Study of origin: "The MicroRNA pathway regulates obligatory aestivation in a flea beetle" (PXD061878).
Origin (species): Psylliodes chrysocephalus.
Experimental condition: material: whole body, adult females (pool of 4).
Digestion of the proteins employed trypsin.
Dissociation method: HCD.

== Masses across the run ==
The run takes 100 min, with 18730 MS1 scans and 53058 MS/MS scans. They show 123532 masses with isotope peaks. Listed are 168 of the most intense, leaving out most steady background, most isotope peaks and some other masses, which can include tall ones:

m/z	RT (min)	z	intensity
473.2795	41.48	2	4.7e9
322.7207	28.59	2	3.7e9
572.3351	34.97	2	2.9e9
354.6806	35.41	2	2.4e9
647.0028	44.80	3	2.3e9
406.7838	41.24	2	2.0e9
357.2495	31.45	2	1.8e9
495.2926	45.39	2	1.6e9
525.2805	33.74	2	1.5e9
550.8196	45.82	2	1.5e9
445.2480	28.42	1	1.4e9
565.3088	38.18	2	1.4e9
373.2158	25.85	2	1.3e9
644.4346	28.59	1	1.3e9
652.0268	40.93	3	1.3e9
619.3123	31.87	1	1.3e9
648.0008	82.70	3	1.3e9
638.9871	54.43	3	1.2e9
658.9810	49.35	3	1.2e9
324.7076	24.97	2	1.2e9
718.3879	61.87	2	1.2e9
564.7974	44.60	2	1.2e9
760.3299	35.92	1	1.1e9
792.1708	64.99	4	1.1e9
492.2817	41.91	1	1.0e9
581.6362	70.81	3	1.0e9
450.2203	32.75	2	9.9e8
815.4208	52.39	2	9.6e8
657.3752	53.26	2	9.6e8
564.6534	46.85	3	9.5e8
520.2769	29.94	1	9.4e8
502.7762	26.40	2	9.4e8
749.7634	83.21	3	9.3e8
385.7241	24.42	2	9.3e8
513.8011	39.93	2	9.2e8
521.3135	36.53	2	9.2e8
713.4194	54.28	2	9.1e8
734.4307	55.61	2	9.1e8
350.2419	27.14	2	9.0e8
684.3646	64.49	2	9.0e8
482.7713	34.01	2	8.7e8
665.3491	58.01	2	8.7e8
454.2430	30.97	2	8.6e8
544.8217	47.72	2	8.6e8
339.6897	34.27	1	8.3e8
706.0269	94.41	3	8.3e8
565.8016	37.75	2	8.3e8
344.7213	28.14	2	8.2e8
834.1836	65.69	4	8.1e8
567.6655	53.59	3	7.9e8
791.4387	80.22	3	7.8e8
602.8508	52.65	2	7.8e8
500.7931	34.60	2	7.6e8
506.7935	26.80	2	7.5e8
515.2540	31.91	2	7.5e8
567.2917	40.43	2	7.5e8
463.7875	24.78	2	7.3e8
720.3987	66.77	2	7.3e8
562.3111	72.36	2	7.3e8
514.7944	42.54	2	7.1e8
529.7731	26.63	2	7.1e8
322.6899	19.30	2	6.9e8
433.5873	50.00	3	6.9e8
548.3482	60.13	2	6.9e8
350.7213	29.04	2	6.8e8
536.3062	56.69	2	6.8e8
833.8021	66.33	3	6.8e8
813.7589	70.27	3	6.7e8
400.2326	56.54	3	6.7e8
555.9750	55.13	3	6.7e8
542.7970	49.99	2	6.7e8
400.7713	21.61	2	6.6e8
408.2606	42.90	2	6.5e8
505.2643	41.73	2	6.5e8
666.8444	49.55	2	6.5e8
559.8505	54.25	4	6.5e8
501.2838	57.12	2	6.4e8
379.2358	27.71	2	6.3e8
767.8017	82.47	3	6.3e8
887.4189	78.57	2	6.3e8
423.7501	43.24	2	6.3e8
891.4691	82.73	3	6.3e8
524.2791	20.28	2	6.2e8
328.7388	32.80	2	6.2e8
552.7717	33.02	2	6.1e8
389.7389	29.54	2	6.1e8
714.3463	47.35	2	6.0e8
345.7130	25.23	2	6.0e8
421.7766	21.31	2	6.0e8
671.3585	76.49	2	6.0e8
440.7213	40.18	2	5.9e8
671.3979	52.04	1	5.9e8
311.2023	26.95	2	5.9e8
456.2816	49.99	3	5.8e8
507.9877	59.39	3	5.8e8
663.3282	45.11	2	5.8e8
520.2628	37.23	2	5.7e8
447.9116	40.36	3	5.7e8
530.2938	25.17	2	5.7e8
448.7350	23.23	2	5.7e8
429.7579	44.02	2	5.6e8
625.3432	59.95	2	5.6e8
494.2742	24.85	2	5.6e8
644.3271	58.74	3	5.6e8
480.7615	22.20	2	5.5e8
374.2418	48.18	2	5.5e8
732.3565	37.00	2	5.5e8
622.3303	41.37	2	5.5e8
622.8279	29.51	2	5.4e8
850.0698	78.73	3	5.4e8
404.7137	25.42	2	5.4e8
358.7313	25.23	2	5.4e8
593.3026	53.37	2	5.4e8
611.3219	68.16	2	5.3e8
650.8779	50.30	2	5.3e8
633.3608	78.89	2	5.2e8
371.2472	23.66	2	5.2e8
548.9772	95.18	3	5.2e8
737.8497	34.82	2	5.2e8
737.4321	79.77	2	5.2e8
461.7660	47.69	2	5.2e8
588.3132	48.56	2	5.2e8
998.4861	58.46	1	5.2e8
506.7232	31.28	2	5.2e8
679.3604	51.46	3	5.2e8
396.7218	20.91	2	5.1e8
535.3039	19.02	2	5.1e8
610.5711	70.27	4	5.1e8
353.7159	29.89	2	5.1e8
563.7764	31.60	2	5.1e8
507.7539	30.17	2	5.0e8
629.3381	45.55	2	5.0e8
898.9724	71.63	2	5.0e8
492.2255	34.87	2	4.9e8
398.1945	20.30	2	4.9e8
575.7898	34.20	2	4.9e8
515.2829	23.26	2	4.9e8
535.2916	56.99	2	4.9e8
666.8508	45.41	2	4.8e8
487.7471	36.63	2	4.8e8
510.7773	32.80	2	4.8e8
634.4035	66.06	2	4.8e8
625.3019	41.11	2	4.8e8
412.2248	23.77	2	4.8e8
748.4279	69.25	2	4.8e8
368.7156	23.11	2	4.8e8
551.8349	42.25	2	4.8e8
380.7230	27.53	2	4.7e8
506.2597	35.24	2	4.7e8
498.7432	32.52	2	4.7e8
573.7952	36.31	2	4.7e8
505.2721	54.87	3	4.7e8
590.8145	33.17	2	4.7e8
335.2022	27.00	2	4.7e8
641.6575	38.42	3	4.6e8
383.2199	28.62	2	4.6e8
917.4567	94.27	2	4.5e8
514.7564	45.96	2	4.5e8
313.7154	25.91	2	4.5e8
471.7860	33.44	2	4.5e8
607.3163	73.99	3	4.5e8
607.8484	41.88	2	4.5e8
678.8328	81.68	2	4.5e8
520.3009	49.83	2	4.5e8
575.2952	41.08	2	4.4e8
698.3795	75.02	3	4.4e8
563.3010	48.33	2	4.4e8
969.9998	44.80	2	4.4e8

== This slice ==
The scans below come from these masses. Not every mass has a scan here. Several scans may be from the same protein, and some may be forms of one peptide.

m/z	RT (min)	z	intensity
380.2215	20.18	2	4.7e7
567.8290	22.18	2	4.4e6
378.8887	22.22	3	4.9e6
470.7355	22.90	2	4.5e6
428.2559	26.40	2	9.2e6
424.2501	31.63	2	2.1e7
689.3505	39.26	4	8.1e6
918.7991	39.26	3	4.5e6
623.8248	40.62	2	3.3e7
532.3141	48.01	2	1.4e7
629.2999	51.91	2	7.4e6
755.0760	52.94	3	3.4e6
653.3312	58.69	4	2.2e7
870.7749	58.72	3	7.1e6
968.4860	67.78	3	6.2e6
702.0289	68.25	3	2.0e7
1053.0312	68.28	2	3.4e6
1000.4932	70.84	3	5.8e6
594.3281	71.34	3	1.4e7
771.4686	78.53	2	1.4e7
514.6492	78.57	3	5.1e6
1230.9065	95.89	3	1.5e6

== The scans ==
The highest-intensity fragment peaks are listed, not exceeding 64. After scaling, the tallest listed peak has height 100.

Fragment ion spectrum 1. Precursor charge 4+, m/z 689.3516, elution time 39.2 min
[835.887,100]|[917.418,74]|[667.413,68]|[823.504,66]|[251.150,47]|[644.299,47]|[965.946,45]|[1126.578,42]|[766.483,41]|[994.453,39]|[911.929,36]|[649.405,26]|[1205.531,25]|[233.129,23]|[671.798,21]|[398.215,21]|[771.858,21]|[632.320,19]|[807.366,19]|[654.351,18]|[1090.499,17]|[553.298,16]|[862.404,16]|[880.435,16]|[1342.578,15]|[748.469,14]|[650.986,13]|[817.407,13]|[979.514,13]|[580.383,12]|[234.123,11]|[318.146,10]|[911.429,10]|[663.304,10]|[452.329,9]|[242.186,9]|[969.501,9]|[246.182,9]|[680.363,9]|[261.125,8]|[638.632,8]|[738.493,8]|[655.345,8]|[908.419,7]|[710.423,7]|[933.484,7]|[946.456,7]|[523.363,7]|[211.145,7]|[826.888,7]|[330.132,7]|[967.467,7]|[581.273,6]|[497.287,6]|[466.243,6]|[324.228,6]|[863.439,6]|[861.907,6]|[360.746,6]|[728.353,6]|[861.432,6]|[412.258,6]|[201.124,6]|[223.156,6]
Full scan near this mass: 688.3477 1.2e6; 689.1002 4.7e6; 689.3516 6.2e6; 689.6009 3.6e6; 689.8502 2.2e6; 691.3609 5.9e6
Annotation: 246.182 = y2+ +VK; 553.298 = y5+ +GSY; 654.351 = y6+ +T; 817.407 = y7+ +Y; 946.456 = y8+ +E; 1090.499 = y10+ +GS; 1205.531 = y11+ +D; 1342.578 = y12+ +H; 671.798 = y12++; 771.858 = y14++ +SL; 807.366 = y15++ +A; 835.887 = y16++ +G; 917.418 = y17++ +Y; 965.946 = y18++ +P; 644.299 = y18+++; 994.453 = y19++ +G; 663.304 = y19+++; 452.329 = b4+; 523.363 = b5+ +A; 580.383 = b6+ +G; 667.413 = b7+ +S; 766.483 = b8+ +V; 823.504 = b9+ +G; 412.258 = b9++; 826.888 = y16-H2O++; 908.419 = y17-H2O++; 649.405 = b7-H2O+; 748.469 = b8-H2O+; 201.124 = internal-SL; 211.145 = internal-PL; 223.156 = internal-LH-CO; 233.129 = internal-PY-CO; 251.150 = internal-LH; 261.125 = internal-PY; 318.146 = internal-GPY; 324.228 = internal-PLI
First choice: KPLIAGSVGPYGASLHDGSEYTGSYVK selected as M+1, probability 0.99

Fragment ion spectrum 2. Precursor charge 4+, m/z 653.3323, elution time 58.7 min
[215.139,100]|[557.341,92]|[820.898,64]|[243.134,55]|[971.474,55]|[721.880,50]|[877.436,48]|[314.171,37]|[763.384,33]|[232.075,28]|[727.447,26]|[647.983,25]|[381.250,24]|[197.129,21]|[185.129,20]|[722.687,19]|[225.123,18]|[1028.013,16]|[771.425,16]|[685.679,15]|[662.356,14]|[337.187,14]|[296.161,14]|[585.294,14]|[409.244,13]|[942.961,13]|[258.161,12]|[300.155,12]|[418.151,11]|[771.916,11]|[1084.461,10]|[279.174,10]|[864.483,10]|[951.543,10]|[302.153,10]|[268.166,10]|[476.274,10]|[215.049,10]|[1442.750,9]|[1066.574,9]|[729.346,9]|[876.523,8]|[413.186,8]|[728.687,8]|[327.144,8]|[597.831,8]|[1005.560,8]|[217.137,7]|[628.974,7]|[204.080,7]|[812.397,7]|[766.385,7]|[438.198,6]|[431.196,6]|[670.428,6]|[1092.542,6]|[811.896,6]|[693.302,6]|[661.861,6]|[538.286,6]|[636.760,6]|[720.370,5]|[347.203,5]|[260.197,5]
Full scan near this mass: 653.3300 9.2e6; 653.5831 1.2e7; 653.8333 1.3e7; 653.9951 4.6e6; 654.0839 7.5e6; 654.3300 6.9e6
Annotation: 347.203 = y3+ +TAR; 557.341 = y5+ +PL; 279.174 = y5++; 670.428 = y6+ +I; 727.447 = y7+ +G; 951.543 = y9+ +SH; 476.274 = y9++; 1066.574 = y10+ +D; 597.831 = y11++ +K; 662.356 = y12++ +E; 763.384 = y14++ +SD; 820.898 = y15++ +D; 877.436 = y16++ +I; 585.294 = y16+++; 942.961 = y17++ +M; 628.974 = y17+++; 971.474 = y18++ +G; 647.983 = y18+++; 1028.013 = y19++ +L; 685.679 = y19+++; 1092.542 = y20++ +E; 728.687 = y20+++; 766.385 = y21+++ +I; 243.134 = b2+ +EL; 314.171 = b3+ +A; 811.896 = y15-H2O++; 812.397 = y15-NH3++; 225.123 = b2-H2O+; 296.161 = b3-H2O+; 409.244 = b4-H2O+; 538.286 = b5-H2O+; 215.139 = a2+; 185.129 = internal-LA; 268.166 = internal-GIP; 300.155 = internal-ELG; 302.153 = internal-LGM; 381.250 = internal-GIPL; 431.196 = internal-ELGM
First choice: ELAIELGMIDSDEKDSHGIPLTAR, probability 0.99

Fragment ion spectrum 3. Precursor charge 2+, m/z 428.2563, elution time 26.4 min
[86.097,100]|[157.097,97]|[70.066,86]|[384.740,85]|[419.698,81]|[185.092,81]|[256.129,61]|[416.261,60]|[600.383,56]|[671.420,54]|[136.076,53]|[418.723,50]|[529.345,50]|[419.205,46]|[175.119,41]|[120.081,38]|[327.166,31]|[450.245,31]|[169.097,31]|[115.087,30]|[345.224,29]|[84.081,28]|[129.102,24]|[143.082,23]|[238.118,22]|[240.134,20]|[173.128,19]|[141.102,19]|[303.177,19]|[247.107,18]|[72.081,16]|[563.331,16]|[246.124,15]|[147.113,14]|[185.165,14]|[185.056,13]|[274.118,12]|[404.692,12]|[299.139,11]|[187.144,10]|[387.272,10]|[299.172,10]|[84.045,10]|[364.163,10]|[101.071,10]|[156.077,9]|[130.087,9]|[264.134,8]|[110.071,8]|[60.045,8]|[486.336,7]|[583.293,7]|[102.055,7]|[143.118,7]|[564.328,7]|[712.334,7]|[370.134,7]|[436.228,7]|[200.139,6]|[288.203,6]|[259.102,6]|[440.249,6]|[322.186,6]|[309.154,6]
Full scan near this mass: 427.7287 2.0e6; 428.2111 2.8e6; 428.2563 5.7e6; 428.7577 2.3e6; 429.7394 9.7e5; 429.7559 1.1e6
Annotation: 175.119 = y1+ +R; 288.203 = y2+ +L; 345.224 = y3+ +G; 416.261 = y4+ +A; 529.345 = y5+ +L; 600.383 = y6+ +A; 671.420 = y7+ +A; 384.740 = y8++ +P; 185.092 = b2+ +SP; 256.129 = b3+ +A; 327.166 = b4+ +A; 440.249 = b5+ +L; 238.118 = b3-H2O+; 309.154 = b4-H2O+; 60.045 = a1+; 157.097 = a2+; 299.172 = a4+; 115.087 = internal-AA-CO; 141.102 = internal-PA-CO; 143.082 = internal-AA; 169.097 = internal-PA; 240.134 = internal-PAA; 70.066 = imm(P); 86.097 = imm(L/I)
First choice: SPAALAGLR, probability 0.99

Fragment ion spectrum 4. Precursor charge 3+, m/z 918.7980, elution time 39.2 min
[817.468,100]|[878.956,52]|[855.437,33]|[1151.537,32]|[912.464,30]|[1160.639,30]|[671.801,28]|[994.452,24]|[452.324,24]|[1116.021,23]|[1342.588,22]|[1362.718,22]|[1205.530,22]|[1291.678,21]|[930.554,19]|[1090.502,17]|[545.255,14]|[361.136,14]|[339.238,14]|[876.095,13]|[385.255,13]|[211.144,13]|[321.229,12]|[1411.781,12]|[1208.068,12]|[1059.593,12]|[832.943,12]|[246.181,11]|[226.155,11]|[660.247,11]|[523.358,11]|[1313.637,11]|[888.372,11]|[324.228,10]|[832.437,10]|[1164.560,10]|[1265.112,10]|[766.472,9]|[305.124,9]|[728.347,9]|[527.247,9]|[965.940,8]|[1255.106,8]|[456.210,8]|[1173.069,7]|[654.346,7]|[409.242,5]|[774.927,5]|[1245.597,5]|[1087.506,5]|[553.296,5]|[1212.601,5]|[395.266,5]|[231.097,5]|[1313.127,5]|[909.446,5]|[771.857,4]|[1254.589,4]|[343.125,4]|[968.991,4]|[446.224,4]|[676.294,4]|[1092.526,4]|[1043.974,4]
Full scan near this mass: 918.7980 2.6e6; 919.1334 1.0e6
Annotation: 246.181 = y2+ +VK; 409.242 = y3+ +Y; 553.296 = y5+ +GS; 654.346 = y6+ +T; 1090.502 = y10+; 1205.530 = y11+ +D; 1342.588 = y12+ +H; 671.801 = y12++; 728.347 = y13++ +L; 771.857 = y14++ +S; 965.940 = y18++; 994.452 = y19++ +G; 1043.974 = y20++ +V; 1087.506 = y21++ +S; 1116.021 = y22++ +G; 1151.537 = y23++ +A; 1208.068 = y24++ +I; 1313.127 = y26++ +PL; 226.155 = b2+ +KP; 339.238 = b3+ +L; 452.324 = b4+ +I; 523.358 = b5+ +A; 766.472 = b8+ +GSV; 1411.781 = b15+; 774.927 = b16++ +H; 832.437 = b17++ +D; 968.991 = b20++ +GSE; 1173.069 = b24++; 1254.589 = b25++ +Y; 321.229 = b3-H2O+; 1092.526 = b22-NH3++; 1164.560 = b24-NH3++; 1245.597 = b25-H2O++; 912.464 = parent-H2O+++; 211.144 = internal-PL; 324.228 = internal-PLI; 395.266 = internal-PLIA; 832.943 = b17++ M+1; 1313.637 = y26++ M+1
First choice: KPLIAGSVGPYGASLHDGSEYTGSYVK selected as M+1, probability 0.99

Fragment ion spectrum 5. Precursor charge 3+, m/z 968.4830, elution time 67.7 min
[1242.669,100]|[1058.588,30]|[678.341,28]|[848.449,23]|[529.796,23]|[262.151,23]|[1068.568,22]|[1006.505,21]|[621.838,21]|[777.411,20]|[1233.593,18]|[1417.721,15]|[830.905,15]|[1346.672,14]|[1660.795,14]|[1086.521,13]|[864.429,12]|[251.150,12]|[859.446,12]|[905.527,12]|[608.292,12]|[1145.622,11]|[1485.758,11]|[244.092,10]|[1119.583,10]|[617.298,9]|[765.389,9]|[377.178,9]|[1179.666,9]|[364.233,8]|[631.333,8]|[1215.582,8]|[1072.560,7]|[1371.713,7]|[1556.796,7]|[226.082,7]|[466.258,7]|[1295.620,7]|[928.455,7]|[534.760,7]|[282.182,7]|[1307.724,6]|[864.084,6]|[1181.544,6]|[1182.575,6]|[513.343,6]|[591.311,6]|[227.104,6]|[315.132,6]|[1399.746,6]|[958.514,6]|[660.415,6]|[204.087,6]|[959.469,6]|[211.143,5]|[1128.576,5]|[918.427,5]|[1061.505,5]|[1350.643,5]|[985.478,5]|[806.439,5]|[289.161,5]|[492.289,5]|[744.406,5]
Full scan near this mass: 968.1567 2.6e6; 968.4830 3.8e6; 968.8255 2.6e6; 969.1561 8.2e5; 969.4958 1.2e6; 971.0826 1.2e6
Annotation: 289.161 = y2+ +NR; 631.333 = y5+ +GWV; 744.406 = y6+ +L; 859.446 = y7+ +D; 958.514 = y8+ +V; 1072.560 = y9+ +N; 806.439 = b7+; 905.527 = b8+ +V; 1068.568 = b9+ +Y
First choice: DNPRPLIVYPNSGENYNVDLGWVNR selected as M+2, probability 0.80; else DNPRPLIVYPNSGEN(deam)YNVDLGWVNR selected as M+1, probability 0.10

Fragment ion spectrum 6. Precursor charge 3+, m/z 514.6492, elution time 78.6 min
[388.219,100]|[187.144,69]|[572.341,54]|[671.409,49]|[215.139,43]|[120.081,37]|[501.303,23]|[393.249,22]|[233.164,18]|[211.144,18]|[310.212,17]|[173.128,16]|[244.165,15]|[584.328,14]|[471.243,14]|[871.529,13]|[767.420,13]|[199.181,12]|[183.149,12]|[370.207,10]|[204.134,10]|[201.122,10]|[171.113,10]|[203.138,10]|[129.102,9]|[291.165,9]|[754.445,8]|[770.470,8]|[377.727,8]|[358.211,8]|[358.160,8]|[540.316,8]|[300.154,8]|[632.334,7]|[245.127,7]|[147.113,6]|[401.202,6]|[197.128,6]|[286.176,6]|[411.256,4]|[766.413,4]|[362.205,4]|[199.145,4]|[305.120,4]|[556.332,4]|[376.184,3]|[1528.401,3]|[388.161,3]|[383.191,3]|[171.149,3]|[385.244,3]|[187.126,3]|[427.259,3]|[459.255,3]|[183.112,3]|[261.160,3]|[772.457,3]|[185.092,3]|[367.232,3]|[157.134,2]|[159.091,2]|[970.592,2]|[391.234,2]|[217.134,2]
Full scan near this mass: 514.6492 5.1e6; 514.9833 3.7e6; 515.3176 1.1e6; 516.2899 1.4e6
Annotation: 147.113 = y1+ +K; 204.134 = y2+ +G; 291.165 = y3+ +S; 388.219 = y4+ +P; 501.303 = y5+ +L; 770.470 = y8+ +VVA; 215.139 = b2+ +TL; 362.205 = b3+ +F; 459.255 = b4+ +P; 572.341 = b5+ +L; 671.409 = b6+ +V; 772.457 = b7+ +T; 871.529 = b8+ +V; 970.592 = b9+ +V; 129.102 = y1-H2O+; 370.207 = y4-H2O+; 427.259 = y9-H2O++; 197.128 = b2-H2O+; 754.445 = b7-H2O+; 187.144 = a2+; 171.113 = internal-VA; 171.149 = internal-VV-CO; 173.128 = internal-VT-CO; 183.112 = internal-VT-H2O; 183.149 = internal-PL-CO; 185.092 = internal-PS; 199.145 = internal-VV; 201.122 = internal-VT; 211.144 = internal-PL; 217.134 = internal-FP-CO; 233.164 = internal-LF-CO; 245.127 = internal-FP; 261.160 = internal-LF; 310.212 = internal-PLV; 358.211 = internal-LFP; 411.256 = internal-PLVT; 120.081 = imm(F)
First choice: TLFPLVTVVALPSGK, probability 0.99

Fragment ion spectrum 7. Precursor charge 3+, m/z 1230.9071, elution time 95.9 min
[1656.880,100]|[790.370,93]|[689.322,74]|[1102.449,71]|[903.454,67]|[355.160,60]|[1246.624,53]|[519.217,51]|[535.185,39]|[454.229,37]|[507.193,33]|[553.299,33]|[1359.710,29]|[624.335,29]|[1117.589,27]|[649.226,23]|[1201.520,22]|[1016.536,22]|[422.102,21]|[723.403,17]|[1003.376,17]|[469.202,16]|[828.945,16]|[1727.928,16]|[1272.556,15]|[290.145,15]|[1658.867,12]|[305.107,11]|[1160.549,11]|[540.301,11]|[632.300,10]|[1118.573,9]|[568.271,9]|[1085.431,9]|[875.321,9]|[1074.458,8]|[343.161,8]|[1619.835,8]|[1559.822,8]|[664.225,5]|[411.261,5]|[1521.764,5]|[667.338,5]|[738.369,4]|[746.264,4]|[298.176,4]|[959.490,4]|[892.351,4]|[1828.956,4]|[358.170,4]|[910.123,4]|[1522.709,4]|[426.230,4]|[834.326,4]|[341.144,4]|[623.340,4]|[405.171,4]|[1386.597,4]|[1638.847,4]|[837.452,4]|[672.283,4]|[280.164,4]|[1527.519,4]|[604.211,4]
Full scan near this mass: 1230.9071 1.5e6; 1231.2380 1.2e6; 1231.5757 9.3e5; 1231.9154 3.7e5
Annotation: 290.145 = y2+ +DR; 405.171 = y3+ +D; 519.217 = y4+ +N; 632.300 = y5+ +I; 689.322 = y6+ +G; 790.370 = y7+ +T; 903.454 = y8+ +I; 1016.536 = y9+ +L; 1117.589 = y10+ +T; 1246.624 = y11+ +E; 1359.710 = y12+ +I; 1559.822 = y14+ +SL; 1656.880 = y15+ +P; 828.945 = y15++; 1727.928 = y16+ +A; 1828.956 = y17+ +T; 1160.549 = y21++; 1521.764 = y28++; 422.102 = b3+ +C(pyrocam)YD; 535.185 = b4+ +I; 649.226 = b5+ +N; 875.321 = b7+ +PE; 1003.376 = b8+ +Q; 1102.449 = b9+ +V; 1201.520 = b10+ +V; 1272.556 = b11+ +A; 1085.431 = b9-NH3+; 507.193 = a4+; 1074.458 = a9+; 280.164 = internal-PSL-H2O; 298.176 = internal-PSL; 341.144 = internal-NPE; 343.161 = internal-DIN; 355.160 = internal-PEQ; 411.261 = internal-PSLI; 454.229 = internal-INPE; 469.202 = internal-NPEQ; 540.301 = internal-PSLIE; 553.299 = internal-PEQVV; 624.335 = internal-PEQVVA
First choice: C(pyrocam)YDINPEQVVAVGC(cam)NC(cam)TAPSLIETLITGINDDR, probability 0.70

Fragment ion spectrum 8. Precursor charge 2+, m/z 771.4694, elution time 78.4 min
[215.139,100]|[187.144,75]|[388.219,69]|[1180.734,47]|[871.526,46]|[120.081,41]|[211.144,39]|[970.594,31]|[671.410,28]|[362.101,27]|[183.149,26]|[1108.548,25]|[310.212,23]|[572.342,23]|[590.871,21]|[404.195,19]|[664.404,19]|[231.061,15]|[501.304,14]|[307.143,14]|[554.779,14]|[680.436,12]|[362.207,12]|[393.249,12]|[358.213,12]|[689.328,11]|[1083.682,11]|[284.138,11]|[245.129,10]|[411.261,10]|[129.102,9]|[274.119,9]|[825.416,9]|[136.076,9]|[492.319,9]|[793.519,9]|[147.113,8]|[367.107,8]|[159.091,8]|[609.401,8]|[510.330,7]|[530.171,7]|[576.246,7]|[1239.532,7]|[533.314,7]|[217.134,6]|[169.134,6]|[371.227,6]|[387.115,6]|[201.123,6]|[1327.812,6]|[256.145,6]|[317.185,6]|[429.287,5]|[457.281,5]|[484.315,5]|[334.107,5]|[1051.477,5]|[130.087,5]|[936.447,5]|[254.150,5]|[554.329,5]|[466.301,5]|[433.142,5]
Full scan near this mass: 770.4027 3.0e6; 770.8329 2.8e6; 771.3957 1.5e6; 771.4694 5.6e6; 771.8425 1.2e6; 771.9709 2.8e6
The same neutral mass as scan 6, at another charge and at about the same time. Recurring here: that scan's b3+, b5+, b6+, b8+, b9+, y1+, y4+ and y5+.
Annotation: 147.113 = y1+ +K; 388.219 = y4+ +PSG; 501.304 = y5+ +L; 1083.682 = y11+; 1180.734 = y12+ +P; 590.871 = y12++; 1327.812 = y13+ +F; 664.404 = y13++; 215.139 = b2+ +TL; 362.207 = b3+ +F; 572.342 = b5+ +PL; 671.410 = b6+ +V; 871.526 = b8+ +TV; 970.594 = b9+ +V; 129.102 = y1-H2O+; 130.087 = y1-NH3+; 554.329 = b5-H2O+; 187.144 = a2+; 183.149 = internal-PL-CO; 201.123 = internal-VT; 211.144 = internal-PL; 217.134 = internal-FP-CO; 245.129 = internal-FP; 310.212 = internal-PLV; 358.213 = internal-LFP; 371.227 = internal-TVVA; 411.261 = internal-PLVT; 457.281 = internal-FPLV; 510.330 = internal-PLVTV; 609.401 = internal-PLVTVV; 120.081 = imm(F)
First choice: TLFPLVTVVALPSGK, probability 0.99

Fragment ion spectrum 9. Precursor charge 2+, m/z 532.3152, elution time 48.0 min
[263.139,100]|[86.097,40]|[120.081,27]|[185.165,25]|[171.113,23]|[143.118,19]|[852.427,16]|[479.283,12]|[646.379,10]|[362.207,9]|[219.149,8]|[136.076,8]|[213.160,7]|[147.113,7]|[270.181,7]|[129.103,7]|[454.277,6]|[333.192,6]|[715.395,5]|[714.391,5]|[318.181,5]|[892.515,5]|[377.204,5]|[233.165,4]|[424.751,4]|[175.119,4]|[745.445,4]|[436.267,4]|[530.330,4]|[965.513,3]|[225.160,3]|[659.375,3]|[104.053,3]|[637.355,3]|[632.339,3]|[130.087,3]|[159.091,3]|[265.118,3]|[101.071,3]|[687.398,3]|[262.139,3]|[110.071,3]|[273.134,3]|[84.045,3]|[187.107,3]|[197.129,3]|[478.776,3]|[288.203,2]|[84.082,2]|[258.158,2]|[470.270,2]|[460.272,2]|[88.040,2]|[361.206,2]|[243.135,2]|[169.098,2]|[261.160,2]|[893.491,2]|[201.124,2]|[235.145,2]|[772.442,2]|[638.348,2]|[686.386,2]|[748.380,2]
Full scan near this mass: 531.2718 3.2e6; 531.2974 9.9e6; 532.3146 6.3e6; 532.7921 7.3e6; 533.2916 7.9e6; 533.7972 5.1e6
Annotation: 147.113 = y1+ +K; 262.139 = y2+ +D; 361.206 = y3+ +V; 460.272 = y4+ +V; 646.379 = y6+ +SV; 745.445 = y7+ +V; 892.515 = y8+ +F; 171.113 = b2+ +GI; 318.181 = b3+ +F; 129.103 = y1-H2O+; 130.087 = y1-NH3+; 143.118 = a2+; 84.082 = imm(K-NH3); 86.097 = imm(L/I); 88.040 = imm(D); 120.081 = imm(F)
First choice: GIFVSVVVDK selected as M+1, probability 0.99

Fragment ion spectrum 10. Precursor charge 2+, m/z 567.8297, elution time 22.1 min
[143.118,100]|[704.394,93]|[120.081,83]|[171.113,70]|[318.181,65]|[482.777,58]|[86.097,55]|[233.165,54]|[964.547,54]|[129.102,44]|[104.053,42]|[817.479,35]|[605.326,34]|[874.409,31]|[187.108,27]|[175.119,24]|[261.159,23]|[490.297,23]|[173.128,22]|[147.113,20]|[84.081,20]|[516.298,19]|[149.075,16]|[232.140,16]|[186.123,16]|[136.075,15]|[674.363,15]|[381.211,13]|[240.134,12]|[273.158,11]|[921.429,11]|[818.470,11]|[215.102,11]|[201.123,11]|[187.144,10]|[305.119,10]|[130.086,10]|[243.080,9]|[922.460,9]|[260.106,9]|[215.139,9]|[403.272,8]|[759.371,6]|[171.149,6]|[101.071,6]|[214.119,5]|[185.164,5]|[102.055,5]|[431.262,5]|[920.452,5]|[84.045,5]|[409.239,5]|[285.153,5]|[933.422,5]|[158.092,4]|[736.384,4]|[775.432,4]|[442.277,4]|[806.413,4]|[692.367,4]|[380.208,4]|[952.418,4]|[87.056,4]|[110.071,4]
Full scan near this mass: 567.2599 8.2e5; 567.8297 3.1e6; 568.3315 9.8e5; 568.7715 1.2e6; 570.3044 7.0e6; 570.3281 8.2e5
Annotation: 147.113 = y1+ +K; 490.297 = y4+ +TNK; 605.326 = y5+ +D; 704.394 = y6+ +V; 817.479 = y7+ +I; 409.239 = y7++; 964.547 = y8+ +F; 482.777 = y8++; 171.113 = b2+ +AV; 318.181 = b3+ +F; 431.262 = b4+ +I; 129.102 = y1-H2O+; 130.086 = y1-NH3+; 143.118 = a2+; 403.272 = a4+; 187.108 = internal-VD-CO; 215.102 = internal-VD; 233.165 = internal-FI-CO; 261.159 = internal-FI; 84.081 = imm(K-NH3); 86.097 = imm(L/I); 87.056 = imm(N); 120.081 = imm(F)
First choice: AVFIVDTNKK, probability 0.99

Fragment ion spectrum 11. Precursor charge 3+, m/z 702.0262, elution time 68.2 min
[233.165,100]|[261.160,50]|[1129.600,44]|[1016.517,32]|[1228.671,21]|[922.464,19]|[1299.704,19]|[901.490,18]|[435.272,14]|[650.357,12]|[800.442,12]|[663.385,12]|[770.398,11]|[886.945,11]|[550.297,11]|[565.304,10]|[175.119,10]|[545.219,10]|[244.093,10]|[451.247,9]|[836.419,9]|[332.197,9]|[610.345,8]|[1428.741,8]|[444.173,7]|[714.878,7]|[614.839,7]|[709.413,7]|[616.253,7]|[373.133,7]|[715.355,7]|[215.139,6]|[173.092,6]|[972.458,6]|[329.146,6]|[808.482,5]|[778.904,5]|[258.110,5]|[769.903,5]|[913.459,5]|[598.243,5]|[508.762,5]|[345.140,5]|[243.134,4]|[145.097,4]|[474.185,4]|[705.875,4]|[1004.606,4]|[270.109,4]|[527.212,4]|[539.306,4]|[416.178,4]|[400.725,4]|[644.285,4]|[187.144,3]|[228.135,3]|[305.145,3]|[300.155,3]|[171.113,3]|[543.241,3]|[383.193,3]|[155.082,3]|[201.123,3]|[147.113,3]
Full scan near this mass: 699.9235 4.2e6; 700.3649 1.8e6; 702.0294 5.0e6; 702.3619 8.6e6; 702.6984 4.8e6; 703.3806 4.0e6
Annotation: 175.119 = y1+ +R; 435.272 = y3+ +FL; 550.297 = y4+ +D; 663.385 = y5+ +L; 800.442 = y6+ +H; 400.725 = y6++; 901.490 = y7+ +T; 451.247 = y7++; 1016.517 = y8+ +D; 508.762 = y8++; 1129.600 = y9+ +I; 565.304 = y9++; 1228.671 = y10+ +V; 614.839 = y10++; 1299.704 = y11+ +A; 650.357 = y11++; 1428.741 = y12+ +E; 714.878 = y12++; 778.904 = y13++ +Q; 836.419 = y14++ +D; 886.945 = y15++ +T; 922.464 = y16++ +A; 261.160 = b2+ +FL; 332.197 = b3+ +A; 705.875 = y12-H2O++; 769.903 = y13-H2O++; 770.398 = y13-NH3++; 913.459 = y16-H2O++; 233.165 = a2+; 145.097 = internal-AT-CO; 155.082 = internal-AT-H2O; 171.113 = internal-AV; 173.092 = internal-AT; 244.093 = internal-DQ; 258.110 = internal-QE; 300.155 = internal-EAV; 329.146 = internal-QEA; 345.140 = internal-TDQ; 373.133 = internal-DQE; 416.178 = internal-ATDQ; 444.173 = internal-DQEA; 474.185 = internal-TDQE
First choice: FLATDQEAVIDTHLDFLR, probability 0.99

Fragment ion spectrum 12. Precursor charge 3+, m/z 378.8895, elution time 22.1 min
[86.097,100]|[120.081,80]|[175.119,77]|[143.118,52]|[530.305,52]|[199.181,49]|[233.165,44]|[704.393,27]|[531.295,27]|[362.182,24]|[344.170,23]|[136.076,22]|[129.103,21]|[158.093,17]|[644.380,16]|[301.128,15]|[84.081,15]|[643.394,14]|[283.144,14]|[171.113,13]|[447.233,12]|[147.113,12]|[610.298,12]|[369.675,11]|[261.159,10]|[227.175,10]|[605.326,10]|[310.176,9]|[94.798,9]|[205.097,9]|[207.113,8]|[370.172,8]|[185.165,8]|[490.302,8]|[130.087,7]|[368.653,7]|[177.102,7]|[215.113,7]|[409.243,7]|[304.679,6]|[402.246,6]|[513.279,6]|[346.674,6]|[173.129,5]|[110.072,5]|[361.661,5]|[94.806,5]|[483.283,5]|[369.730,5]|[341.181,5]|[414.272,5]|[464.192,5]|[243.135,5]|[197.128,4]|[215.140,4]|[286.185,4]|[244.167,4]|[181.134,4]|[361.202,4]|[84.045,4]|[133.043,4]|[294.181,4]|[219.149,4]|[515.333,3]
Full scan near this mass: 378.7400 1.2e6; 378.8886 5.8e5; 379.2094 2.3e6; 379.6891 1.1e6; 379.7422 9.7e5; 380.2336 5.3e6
Same neutral mass as scan 10, at another charge and at about the same time. Recurring here: that scan's b2+, y1+, y4+, y5+, y6+ and y7++.
Annotation: 147.113 = y1+ +K; 490.302 = y4+ +TNK; 605.326 = y5+ +D; 704.393 = y6+ +V; 409.243 = y7++ +I; 171.113 = b2+ +AV; 129.103 = y1-H2O+; 130.087 = y1-NH3+; 143.118 = a2+; 84.081 = imm(K-NH3); 86.097 = imm(L/I); 120.081 = imm(F)
First choice: AVFIVDTNKK, probability 0.99

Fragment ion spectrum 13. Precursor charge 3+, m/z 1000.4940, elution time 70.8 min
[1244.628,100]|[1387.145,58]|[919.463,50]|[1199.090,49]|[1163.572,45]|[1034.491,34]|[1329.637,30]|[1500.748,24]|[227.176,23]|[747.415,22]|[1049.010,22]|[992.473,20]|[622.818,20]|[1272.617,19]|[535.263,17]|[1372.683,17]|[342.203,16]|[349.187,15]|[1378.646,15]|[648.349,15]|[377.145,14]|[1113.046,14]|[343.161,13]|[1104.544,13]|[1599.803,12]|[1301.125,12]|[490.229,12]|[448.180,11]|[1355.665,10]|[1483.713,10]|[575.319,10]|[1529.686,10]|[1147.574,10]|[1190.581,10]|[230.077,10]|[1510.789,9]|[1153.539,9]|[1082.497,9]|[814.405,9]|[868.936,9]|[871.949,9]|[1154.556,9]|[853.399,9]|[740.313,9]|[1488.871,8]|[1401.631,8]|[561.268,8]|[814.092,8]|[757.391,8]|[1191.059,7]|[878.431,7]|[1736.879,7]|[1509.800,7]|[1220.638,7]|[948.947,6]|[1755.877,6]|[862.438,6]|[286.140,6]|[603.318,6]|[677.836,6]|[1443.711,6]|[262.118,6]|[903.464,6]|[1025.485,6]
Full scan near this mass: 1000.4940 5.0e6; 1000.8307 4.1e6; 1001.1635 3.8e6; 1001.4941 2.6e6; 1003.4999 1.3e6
Annotation: 349.187 = y3+ +SSR; 535.263 = y4+ +W; 648.349 = y5+ +L; 747.415 = y6+ +V; 862.438 = y7+ +D; 919.463 = y8+ +G; 1034.491 = y9+ +D; 1147.574 = y10+ +I; 1244.628 = y11+ +P; 622.818 = y11++; 1372.683 = y12+ +Q; 1500.748 = y13+ +Q; 1599.803 = y14+ +V; 1736.879 = y15+ +H; 868.936 = y15++; 948.947 = y16++ +C(cam); 992.473 = y17++ +S; 1049.010 = y18++ +L; 1113.046 = y19++ +Q; 1163.572 = y20++ +T; 1199.090 = y21++ +A; 1272.617 = y22++ +F; 1301.125 = y23++ +G; 1329.637 = y24++ +G; 1387.145 = y25++ +D; 1443.711 = y26++ +L; 227.176 = b2+ +LL; 342.203 = b3+ +D; 603.318 = b6+ +GGF; 903.464 = b9+ +ATQ; 814.405 = b15++; 1755.877 = b16+ +Q; 878.431 = b16++; 1355.665 = y12-NH3+; 677.836 = y12-H2O++; 1483.713 = y13-NH3+; 1104.544 = y19-NH3++; 1154.556 = y20-H2O++; 1190.581 = y21-NH3++; 1378.646 = y25-NH3++; 757.391 = b8-H2O+; 575.319 = a6+; 230.077 = internal-DGG; 262.118 = internal-GGF; 286.140 = internal-LDG; 343.161 = internal-LDGG; 377.145 = internal-DGGF
First choice: LLDGGFATQLSC(cam)HVQQPIDGDVLWSSR, probability 0.99

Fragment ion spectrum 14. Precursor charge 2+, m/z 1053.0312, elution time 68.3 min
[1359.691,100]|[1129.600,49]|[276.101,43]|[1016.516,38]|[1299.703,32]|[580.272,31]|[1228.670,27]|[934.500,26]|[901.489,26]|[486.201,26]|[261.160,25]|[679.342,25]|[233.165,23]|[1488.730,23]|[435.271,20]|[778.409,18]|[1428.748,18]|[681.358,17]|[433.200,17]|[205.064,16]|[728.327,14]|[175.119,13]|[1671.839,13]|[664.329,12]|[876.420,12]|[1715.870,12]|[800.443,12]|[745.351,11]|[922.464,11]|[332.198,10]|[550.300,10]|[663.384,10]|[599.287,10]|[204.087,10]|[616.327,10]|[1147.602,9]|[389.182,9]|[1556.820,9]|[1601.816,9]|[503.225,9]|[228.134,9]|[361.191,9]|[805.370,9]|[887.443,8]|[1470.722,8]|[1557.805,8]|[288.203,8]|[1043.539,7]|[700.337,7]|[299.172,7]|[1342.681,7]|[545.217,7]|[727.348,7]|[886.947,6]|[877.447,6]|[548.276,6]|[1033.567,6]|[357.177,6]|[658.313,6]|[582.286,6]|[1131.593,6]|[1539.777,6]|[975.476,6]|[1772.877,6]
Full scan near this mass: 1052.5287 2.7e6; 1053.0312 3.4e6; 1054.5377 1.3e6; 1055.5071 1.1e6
Annotation: 175.119 = y1+ +R; 288.203 = y2+ +L; 435.271 = y3+ +F; 550.300 = y4+ +D; 663.384 = y5+ +L; 800.443 = y6+ +H; 901.489 = y7+ +T; 1016.516 = y8+ +D; 1129.600 = y9+ +I; 1228.670 = y10+ +V; 1299.703 = y11+ +A; 1428.748 = y12+ +E; 1556.820 = y13+ +Q; 1671.839 = y14+ +D; 1772.877 = y15+ +T; 886.947 = y15++; 922.464 = y16++ +A; 261.160 = b2+ +FL; 332.198 = b3+ +A; 548.276 = b5+ +TD; 805.370 = b7+ +QE; 876.420 = b8+ +A; 975.476 = b9+ +V; 1539.777 = y13-NH3+; 658.313 = b6-H2O+; 233.165 = a2+; 1043.539 = parent-H2O++; 887.443 = y15++ M+1
First choice: FLATDQEAVIDTHLDFLR selected as M+1, probability 0.90

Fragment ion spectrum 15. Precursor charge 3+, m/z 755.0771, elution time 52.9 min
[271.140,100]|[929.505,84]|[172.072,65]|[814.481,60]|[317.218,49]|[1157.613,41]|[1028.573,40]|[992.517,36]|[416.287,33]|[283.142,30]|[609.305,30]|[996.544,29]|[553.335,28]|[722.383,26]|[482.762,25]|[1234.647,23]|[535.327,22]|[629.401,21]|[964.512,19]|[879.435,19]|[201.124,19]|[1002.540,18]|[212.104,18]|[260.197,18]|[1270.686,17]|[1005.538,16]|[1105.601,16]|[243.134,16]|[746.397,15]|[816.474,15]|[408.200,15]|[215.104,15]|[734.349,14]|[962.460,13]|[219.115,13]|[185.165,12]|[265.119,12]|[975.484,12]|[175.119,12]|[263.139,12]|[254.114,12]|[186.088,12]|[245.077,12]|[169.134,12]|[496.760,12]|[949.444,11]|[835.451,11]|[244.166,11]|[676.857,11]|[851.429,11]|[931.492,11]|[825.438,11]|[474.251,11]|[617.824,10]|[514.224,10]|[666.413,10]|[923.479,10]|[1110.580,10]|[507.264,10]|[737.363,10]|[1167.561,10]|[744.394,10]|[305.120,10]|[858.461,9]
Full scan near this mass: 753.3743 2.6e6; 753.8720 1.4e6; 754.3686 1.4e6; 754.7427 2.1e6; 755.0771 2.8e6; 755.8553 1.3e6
Annotation: 260.197 = y2+ +LK; 317.218 = y3+ +G; 416.287 = y4+ +V; 629.401 = y6+ +NV; 814.481 = y8+ +GQ; 929.505 = y9+ +D; 1028.573 = y10+ +V; 1157.613 = y11+ +E; 1270.686 = y12+ +L; 996.544 = y18++; 172.072 = b2+ +NG; 271.140 = b3+ +V; 879.435 = b8+; 992.517 = b9+ +L; 496.760 = b9++; 1105.601 = b10+ +L; 1234.647 = b11+ +E; 617.824 = b11++; 931.492 = y17-NH3++; 254.114 = b3-NH3+; 734.349 = b7-NH3+; 975.484 = b9-NH3+; 609.305 = b11-NH3++; 186.088 = internal-GQ; 215.104 = internal-VD; 243.134 = internal-LE
First choice: NGVLTEHQLLEVDGQNVVGLK selected as M+1, probability 0.99

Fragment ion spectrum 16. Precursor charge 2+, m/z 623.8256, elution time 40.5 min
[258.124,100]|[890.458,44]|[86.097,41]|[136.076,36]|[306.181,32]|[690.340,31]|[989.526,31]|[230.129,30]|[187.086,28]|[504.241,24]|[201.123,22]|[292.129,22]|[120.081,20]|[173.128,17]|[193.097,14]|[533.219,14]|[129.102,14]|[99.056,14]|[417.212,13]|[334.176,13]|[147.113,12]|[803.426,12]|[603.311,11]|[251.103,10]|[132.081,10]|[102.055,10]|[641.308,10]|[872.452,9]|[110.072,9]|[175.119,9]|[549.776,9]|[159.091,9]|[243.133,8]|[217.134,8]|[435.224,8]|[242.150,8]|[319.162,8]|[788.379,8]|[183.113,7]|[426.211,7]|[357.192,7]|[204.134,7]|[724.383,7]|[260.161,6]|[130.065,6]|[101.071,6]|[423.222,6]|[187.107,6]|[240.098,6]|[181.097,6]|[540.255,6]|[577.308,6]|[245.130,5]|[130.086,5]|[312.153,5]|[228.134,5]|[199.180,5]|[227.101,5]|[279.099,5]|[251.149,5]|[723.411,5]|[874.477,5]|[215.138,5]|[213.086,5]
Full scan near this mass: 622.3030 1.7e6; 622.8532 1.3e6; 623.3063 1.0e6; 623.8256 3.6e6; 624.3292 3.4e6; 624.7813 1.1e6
Annotation: 147.113 = y1+ +K; 204.134 = y2+ +G; 319.162 = y3+ +D; 504.241 = y5+ +GQ; 603.311 = y6+ +V; 690.340 = y7+ +S; 803.426 = y8+ +L; 890.458 = y9+ +S; 989.526 = y10+ +V; 258.124 = b2+ +AW; 357.192 = b3+ +V; 129.102 = y1-H2O+; 130.086 = y1-NH3+; 187.107 = y2-NH3+; 872.452 = y9-H2O+; 426.211 = b4-H2O+; 230.129 = a2+; 173.128 = internal-SL-CO; 183.113 = internal-SL-H2O; 201.123 = internal-SL; 86.097 = imm(L/I); 101.071 = imm(Q); 159.091 = imm(W)
First choice: AWVSLSVGQDGK, probability 0.99

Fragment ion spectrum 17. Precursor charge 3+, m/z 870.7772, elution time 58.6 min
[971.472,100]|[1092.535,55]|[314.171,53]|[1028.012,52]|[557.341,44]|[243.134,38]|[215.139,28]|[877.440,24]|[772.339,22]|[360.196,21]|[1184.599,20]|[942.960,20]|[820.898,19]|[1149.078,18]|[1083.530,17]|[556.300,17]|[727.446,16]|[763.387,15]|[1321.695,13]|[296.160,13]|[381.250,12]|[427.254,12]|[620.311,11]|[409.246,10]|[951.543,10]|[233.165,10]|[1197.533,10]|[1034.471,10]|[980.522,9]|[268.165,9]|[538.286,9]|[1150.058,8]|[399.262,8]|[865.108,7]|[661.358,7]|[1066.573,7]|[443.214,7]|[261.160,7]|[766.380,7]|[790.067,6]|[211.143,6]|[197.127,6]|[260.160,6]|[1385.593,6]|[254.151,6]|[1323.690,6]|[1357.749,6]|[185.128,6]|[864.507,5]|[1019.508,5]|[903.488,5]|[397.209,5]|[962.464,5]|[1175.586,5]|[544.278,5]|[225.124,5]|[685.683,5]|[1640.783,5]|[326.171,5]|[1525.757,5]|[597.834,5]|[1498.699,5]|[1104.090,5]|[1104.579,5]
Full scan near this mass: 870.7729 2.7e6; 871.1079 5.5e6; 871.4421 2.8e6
The same neutral mass as scan 2, in a different charge state and at about the same time. The peaks in common include scan 2's y11++, y14++, y15++, y16++, y17++, y18++, y19++ and y20++.
Annotation: 557.341 = y5+; 727.446 = y7+ +GI; 864.507 = y8+ +H; 951.543 = y9+ +S; 1066.573 = y10+ +D; 597.834 = y11++ +K; 1323.690 = y12+ +E; 1525.757 = y14+ +SD; 763.387 = y14++; 1640.783 = y15+ +D; 820.898 = y15++; 877.440 = y16++ +I; 942.960 = y17++ +M; 971.472 = y18++ +G; 1028.012 = y19++ +L; 1092.535 = y20++ +E; 1149.078 = y21++ +I; 1184.599 = y22++ +A; 790.067 = y22+++; 243.134 = b2+ +EL; 314.171 = b3+ +A; 427.254 = b4+ +I; 556.300 = b5+ +E; 962.464 = y18-H2O++; 1019.508 = y19-NH3++; 1083.530 = y20-H2O++; 1175.586 = y22-H2O++; 225.124 = b2-H2O+; 296.160 = b3-H2O+; 409.246 = b4-H2O+; 538.286 = b5-H2O+; 215.139 = a2+; 399.262 = a4+; 865.108 = parent-NH3+++; 185.128 = internal-LA; 211.143 = internal-IP; 268.165 = internal-GIP; 381.250 = internal-GIPL
First choice: ELAIELGMIDSDEKDSHGIPLTAR, probability 0.99

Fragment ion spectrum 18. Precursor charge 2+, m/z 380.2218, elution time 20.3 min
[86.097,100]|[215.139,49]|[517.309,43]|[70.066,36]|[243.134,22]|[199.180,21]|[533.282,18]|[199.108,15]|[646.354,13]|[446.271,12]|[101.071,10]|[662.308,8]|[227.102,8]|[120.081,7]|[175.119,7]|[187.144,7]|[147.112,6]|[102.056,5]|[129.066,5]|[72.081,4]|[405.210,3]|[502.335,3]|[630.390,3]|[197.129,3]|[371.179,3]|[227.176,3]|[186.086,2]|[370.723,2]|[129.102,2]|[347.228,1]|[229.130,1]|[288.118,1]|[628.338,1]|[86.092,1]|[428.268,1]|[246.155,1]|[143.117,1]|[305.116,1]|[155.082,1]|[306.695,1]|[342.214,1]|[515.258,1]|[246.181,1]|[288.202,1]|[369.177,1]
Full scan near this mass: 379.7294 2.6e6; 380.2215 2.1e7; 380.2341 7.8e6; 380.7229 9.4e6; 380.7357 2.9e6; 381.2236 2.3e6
Annotation: 175.119 = y1+ +R; 288.202 = y2+ +L; 517.309 = y5+ +GAT; 646.354 = y6+ +E; 243.134 = b2+ +LE; 628.338 = y6-H2O+; 215.139 = a2+; 101.071 = internal-GA-CO; 129.066 = internal-GA; 86.097 = imm(L/I); 102.056 = imm(E)
First choice: LEGATLR, probability 0.50; else EIATGLR, probability 0.05; else ELATGLR, probability 0.05

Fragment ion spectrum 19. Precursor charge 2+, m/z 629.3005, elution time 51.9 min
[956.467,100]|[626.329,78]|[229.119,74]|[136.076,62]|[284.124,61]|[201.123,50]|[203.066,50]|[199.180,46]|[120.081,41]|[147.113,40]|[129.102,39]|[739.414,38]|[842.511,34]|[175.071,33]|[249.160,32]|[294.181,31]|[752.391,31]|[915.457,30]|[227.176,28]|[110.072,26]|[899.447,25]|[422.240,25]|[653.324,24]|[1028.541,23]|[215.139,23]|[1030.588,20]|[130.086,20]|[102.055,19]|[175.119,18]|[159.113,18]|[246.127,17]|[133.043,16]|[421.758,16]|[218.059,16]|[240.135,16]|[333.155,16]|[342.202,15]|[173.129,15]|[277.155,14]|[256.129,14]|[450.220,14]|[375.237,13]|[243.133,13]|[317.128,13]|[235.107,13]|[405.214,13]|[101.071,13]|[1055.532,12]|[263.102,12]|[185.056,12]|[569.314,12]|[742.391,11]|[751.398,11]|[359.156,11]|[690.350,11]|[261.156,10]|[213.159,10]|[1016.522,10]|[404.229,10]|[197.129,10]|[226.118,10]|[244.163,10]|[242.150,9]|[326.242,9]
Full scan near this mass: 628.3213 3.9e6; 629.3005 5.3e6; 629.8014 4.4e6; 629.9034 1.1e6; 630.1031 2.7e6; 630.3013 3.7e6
Annotation: 147.113 = y1+ +K; 294.181 = y2+ +F; 422.240 = y3+ +Q; 569.314 = y4+ +F; 626.329 = y5+ +G; 739.414 = y6+ +I; 899.447 = y7+ +C(cam); 956.467 = y8+ +G; 1055.532 = y9+ +V; 203.066 = b2+ +DS; 359.156 = b4+ +VG; 129.102 = y1-H2O+; 130.086 = y1-NH3+; 277.155 = y2-NH3+; 404.229 = y3-H2O+; 405.214 = y3-NH3+; 185.056 = b2-H2O+; 284.124 = b3-H2O+; 175.071 = a2+; 218.059 = internal-GC(cam); 317.128 = internal-VGC(cam); 333.155 = internal-GFQ; 101.071 = imm(Q); 120.081 = imm(F); 133.043 = imm(C(cam))
First choice: DSVGC(cam)IGFQFK, probability 0.99

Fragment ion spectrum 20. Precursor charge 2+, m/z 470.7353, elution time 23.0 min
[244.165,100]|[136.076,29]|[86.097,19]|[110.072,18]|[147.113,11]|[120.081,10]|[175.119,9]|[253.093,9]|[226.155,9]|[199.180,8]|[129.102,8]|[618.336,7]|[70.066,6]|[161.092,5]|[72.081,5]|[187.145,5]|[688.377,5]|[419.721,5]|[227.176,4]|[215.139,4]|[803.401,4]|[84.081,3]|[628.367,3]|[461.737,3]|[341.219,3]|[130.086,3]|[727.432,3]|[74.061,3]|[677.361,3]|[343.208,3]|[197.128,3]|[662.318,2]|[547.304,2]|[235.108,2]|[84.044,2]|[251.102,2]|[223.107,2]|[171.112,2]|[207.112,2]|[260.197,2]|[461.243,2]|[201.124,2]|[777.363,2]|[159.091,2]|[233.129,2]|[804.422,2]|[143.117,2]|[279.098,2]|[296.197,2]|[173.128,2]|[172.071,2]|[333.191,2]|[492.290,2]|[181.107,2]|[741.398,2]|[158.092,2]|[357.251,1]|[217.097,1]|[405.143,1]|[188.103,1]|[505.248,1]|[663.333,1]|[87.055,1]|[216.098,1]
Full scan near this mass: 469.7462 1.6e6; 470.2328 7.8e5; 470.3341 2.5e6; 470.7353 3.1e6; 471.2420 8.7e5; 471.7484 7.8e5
Annotation: 175.119 = y1+ +R; 688.377 = y5+; 803.401 = y6+ +D; 253.093 = b2+ +HD; 158.092 = y1-NH3+; 461.737 = parent-H2O++; 72.081 = imm(V); 86.097 = imm(L/I); 110.072 = imm(H); 159.091 = imm(W)
First choice: HDWIVDR, probability 0.95

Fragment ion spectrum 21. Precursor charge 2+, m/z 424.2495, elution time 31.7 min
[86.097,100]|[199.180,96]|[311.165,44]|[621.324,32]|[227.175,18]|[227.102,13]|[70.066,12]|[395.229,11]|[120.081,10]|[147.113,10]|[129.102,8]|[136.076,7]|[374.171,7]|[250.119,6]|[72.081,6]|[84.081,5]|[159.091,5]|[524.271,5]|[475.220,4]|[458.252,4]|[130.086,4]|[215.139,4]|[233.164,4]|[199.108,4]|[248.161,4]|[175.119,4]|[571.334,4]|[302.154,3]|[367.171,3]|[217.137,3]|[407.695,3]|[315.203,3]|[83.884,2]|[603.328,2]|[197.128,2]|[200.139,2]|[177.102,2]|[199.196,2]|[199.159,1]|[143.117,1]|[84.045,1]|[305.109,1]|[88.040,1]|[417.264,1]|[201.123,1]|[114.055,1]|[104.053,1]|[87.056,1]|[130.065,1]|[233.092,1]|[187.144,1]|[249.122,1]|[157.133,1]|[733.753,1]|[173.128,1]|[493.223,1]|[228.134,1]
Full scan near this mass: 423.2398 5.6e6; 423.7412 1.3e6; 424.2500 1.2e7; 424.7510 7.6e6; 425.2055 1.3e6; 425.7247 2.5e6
Annotation: 147.113 = y1+ +K; 248.161 = y2+ +T; 395.229 = y3+ +F; 524.271 = y4+ +E; 621.324 = y5+ +P; 311.165 = y5++; 227.175 = b2+ +LI; 129.102 = y1-H2O+; 130.086 = y1-NH3+; 199.180 = a2+; 199.108 = internal-PE-CO; 227.102 = internal-PE; 249.122 = internal-FT; 374.171 = internal-PEF; 475.220 = internal-PEFT; 70.066 = imm(P); 84.045 = imm(E-H2O); 84.081 = imm(K-NH3); 86.097 = imm(L/I); 120.081 = imm(F)
First choice: LIPEFTK, probability 0.80

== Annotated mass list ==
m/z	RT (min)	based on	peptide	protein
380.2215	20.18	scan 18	LEGATLR (only a guess)	-
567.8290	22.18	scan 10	AVFIVDTNKK	1-Cys peroxiredoxin (A0A9P0GD88)
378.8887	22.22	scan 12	AVFIVDTNKK	1-Cys peroxiredoxin (A0A9P0GD88)
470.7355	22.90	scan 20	HDWIVDR	Holocytochrome c-type synthase (A0A9P0DEK3)
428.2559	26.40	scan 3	SPAALAGLR	PDZ domain-containing protein (A0A9P0CIG3)
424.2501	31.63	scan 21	LIPEFTK (uncertain)	1-Cys peroxiredoxin (A0A9P0GD88), if the peptide is right
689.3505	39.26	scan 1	KPLIAGSVGPYGASLHDGSEYTGSYVK selected as M+1	Hcy-binding domain-containing protein (A0A9P0CUK6)
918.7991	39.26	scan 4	KPLIAGSVGPYGASLHDGSEYTGSYVK selected as M+1	Hcy-binding domain-containing protein (A0A9P0CUK6)
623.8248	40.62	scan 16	AWVSLSVGQDGK	Hcy-binding domain-containing protein (A0A9P0CUK6)
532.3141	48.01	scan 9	GIFVSVVVDK selected as M+1	PDZ domain-containing protein (A0A9P0CIG3)
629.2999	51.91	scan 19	DSVGC(cam)IGFQFK	PDZ domain-containing protein (A0A9P0CIG3)
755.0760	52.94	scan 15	NGVLTEHQLLEVDGQNVVGLK selected as M+1	PDZ domain-containing protein (A0A9P0CIG3)
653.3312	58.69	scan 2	ELAIELGMIDSDEKDSHGIPLTAR	1-Cys peroxiredoxin (A0A9P0GD88)
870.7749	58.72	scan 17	ELAIELGMIDSDEKDSHGIPLTAR	1-Cys peroxiredoxin (A0A9P0GD88)
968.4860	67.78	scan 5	DNPRPLIVYPNSGENYNVDLGWVNR selected as M+2 (uncertain)	Hcy-binding domain-containing protein (A0A9P0CUK6)
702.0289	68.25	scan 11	FLATDQEAVIDTHLDFLR	Hcy-binding domain-containing protein (A0A9P0CUK6)
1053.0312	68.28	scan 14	FLATDQEAVIDTHLDFLR selected as M+1	Hcy-binding domain-containing protein (A0A9P0CUK6)
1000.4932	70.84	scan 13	LLDGGFATQLSC(cam)HVQQPIDGDVLWSSR	Hcy-binding domain-containing protein (A0A9P0CUK6)
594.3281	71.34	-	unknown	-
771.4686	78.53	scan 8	TLFPLVTVVALPSGK	1-Cys peroxiredoxin (A0A9P0GD88)
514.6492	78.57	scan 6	TLFPLVTVVALPSGK	1-Cys peroxiredoxin (A0A9P0GD88)
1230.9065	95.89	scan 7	C(pyrocam)YDINPEQVVAVGC(cam)NC(cam)TAPSLIETLITGINDDR (uncertain)	Hcy-binding domain-containing protein (A0A9P0CUK6), if the peptide is right

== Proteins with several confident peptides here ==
- Scans 1, 4, 5, 11, 13, 14 and 16: 5 peptides of Hcy-binding domain-containing protein (PSYICH_LOCUS9505, A0A9P0CUK6). These scans cover residues 35-79, 135-161, 214-225 and 274-298 of its 346 residues. Scan 7 may belong here too.
- Scans 2, 6, 8, 10, 12 and 17: 3 peptides of 1-Cys peroxiredoxin (PSYICH_LOCUS8842, A0A9P0GD88). These scans cover residues 105-138 and 196-210 of its 220 residues. Scan 21 may belong here too.
- Scans 3, 9, 15 and 19: 4 peptides of PDZ domain-containing protein (PSYICH_LOCUS1453, A0A9P0CIG3). These scans cover residues 147-165, 216-226 and 242-262 of its 310 residues.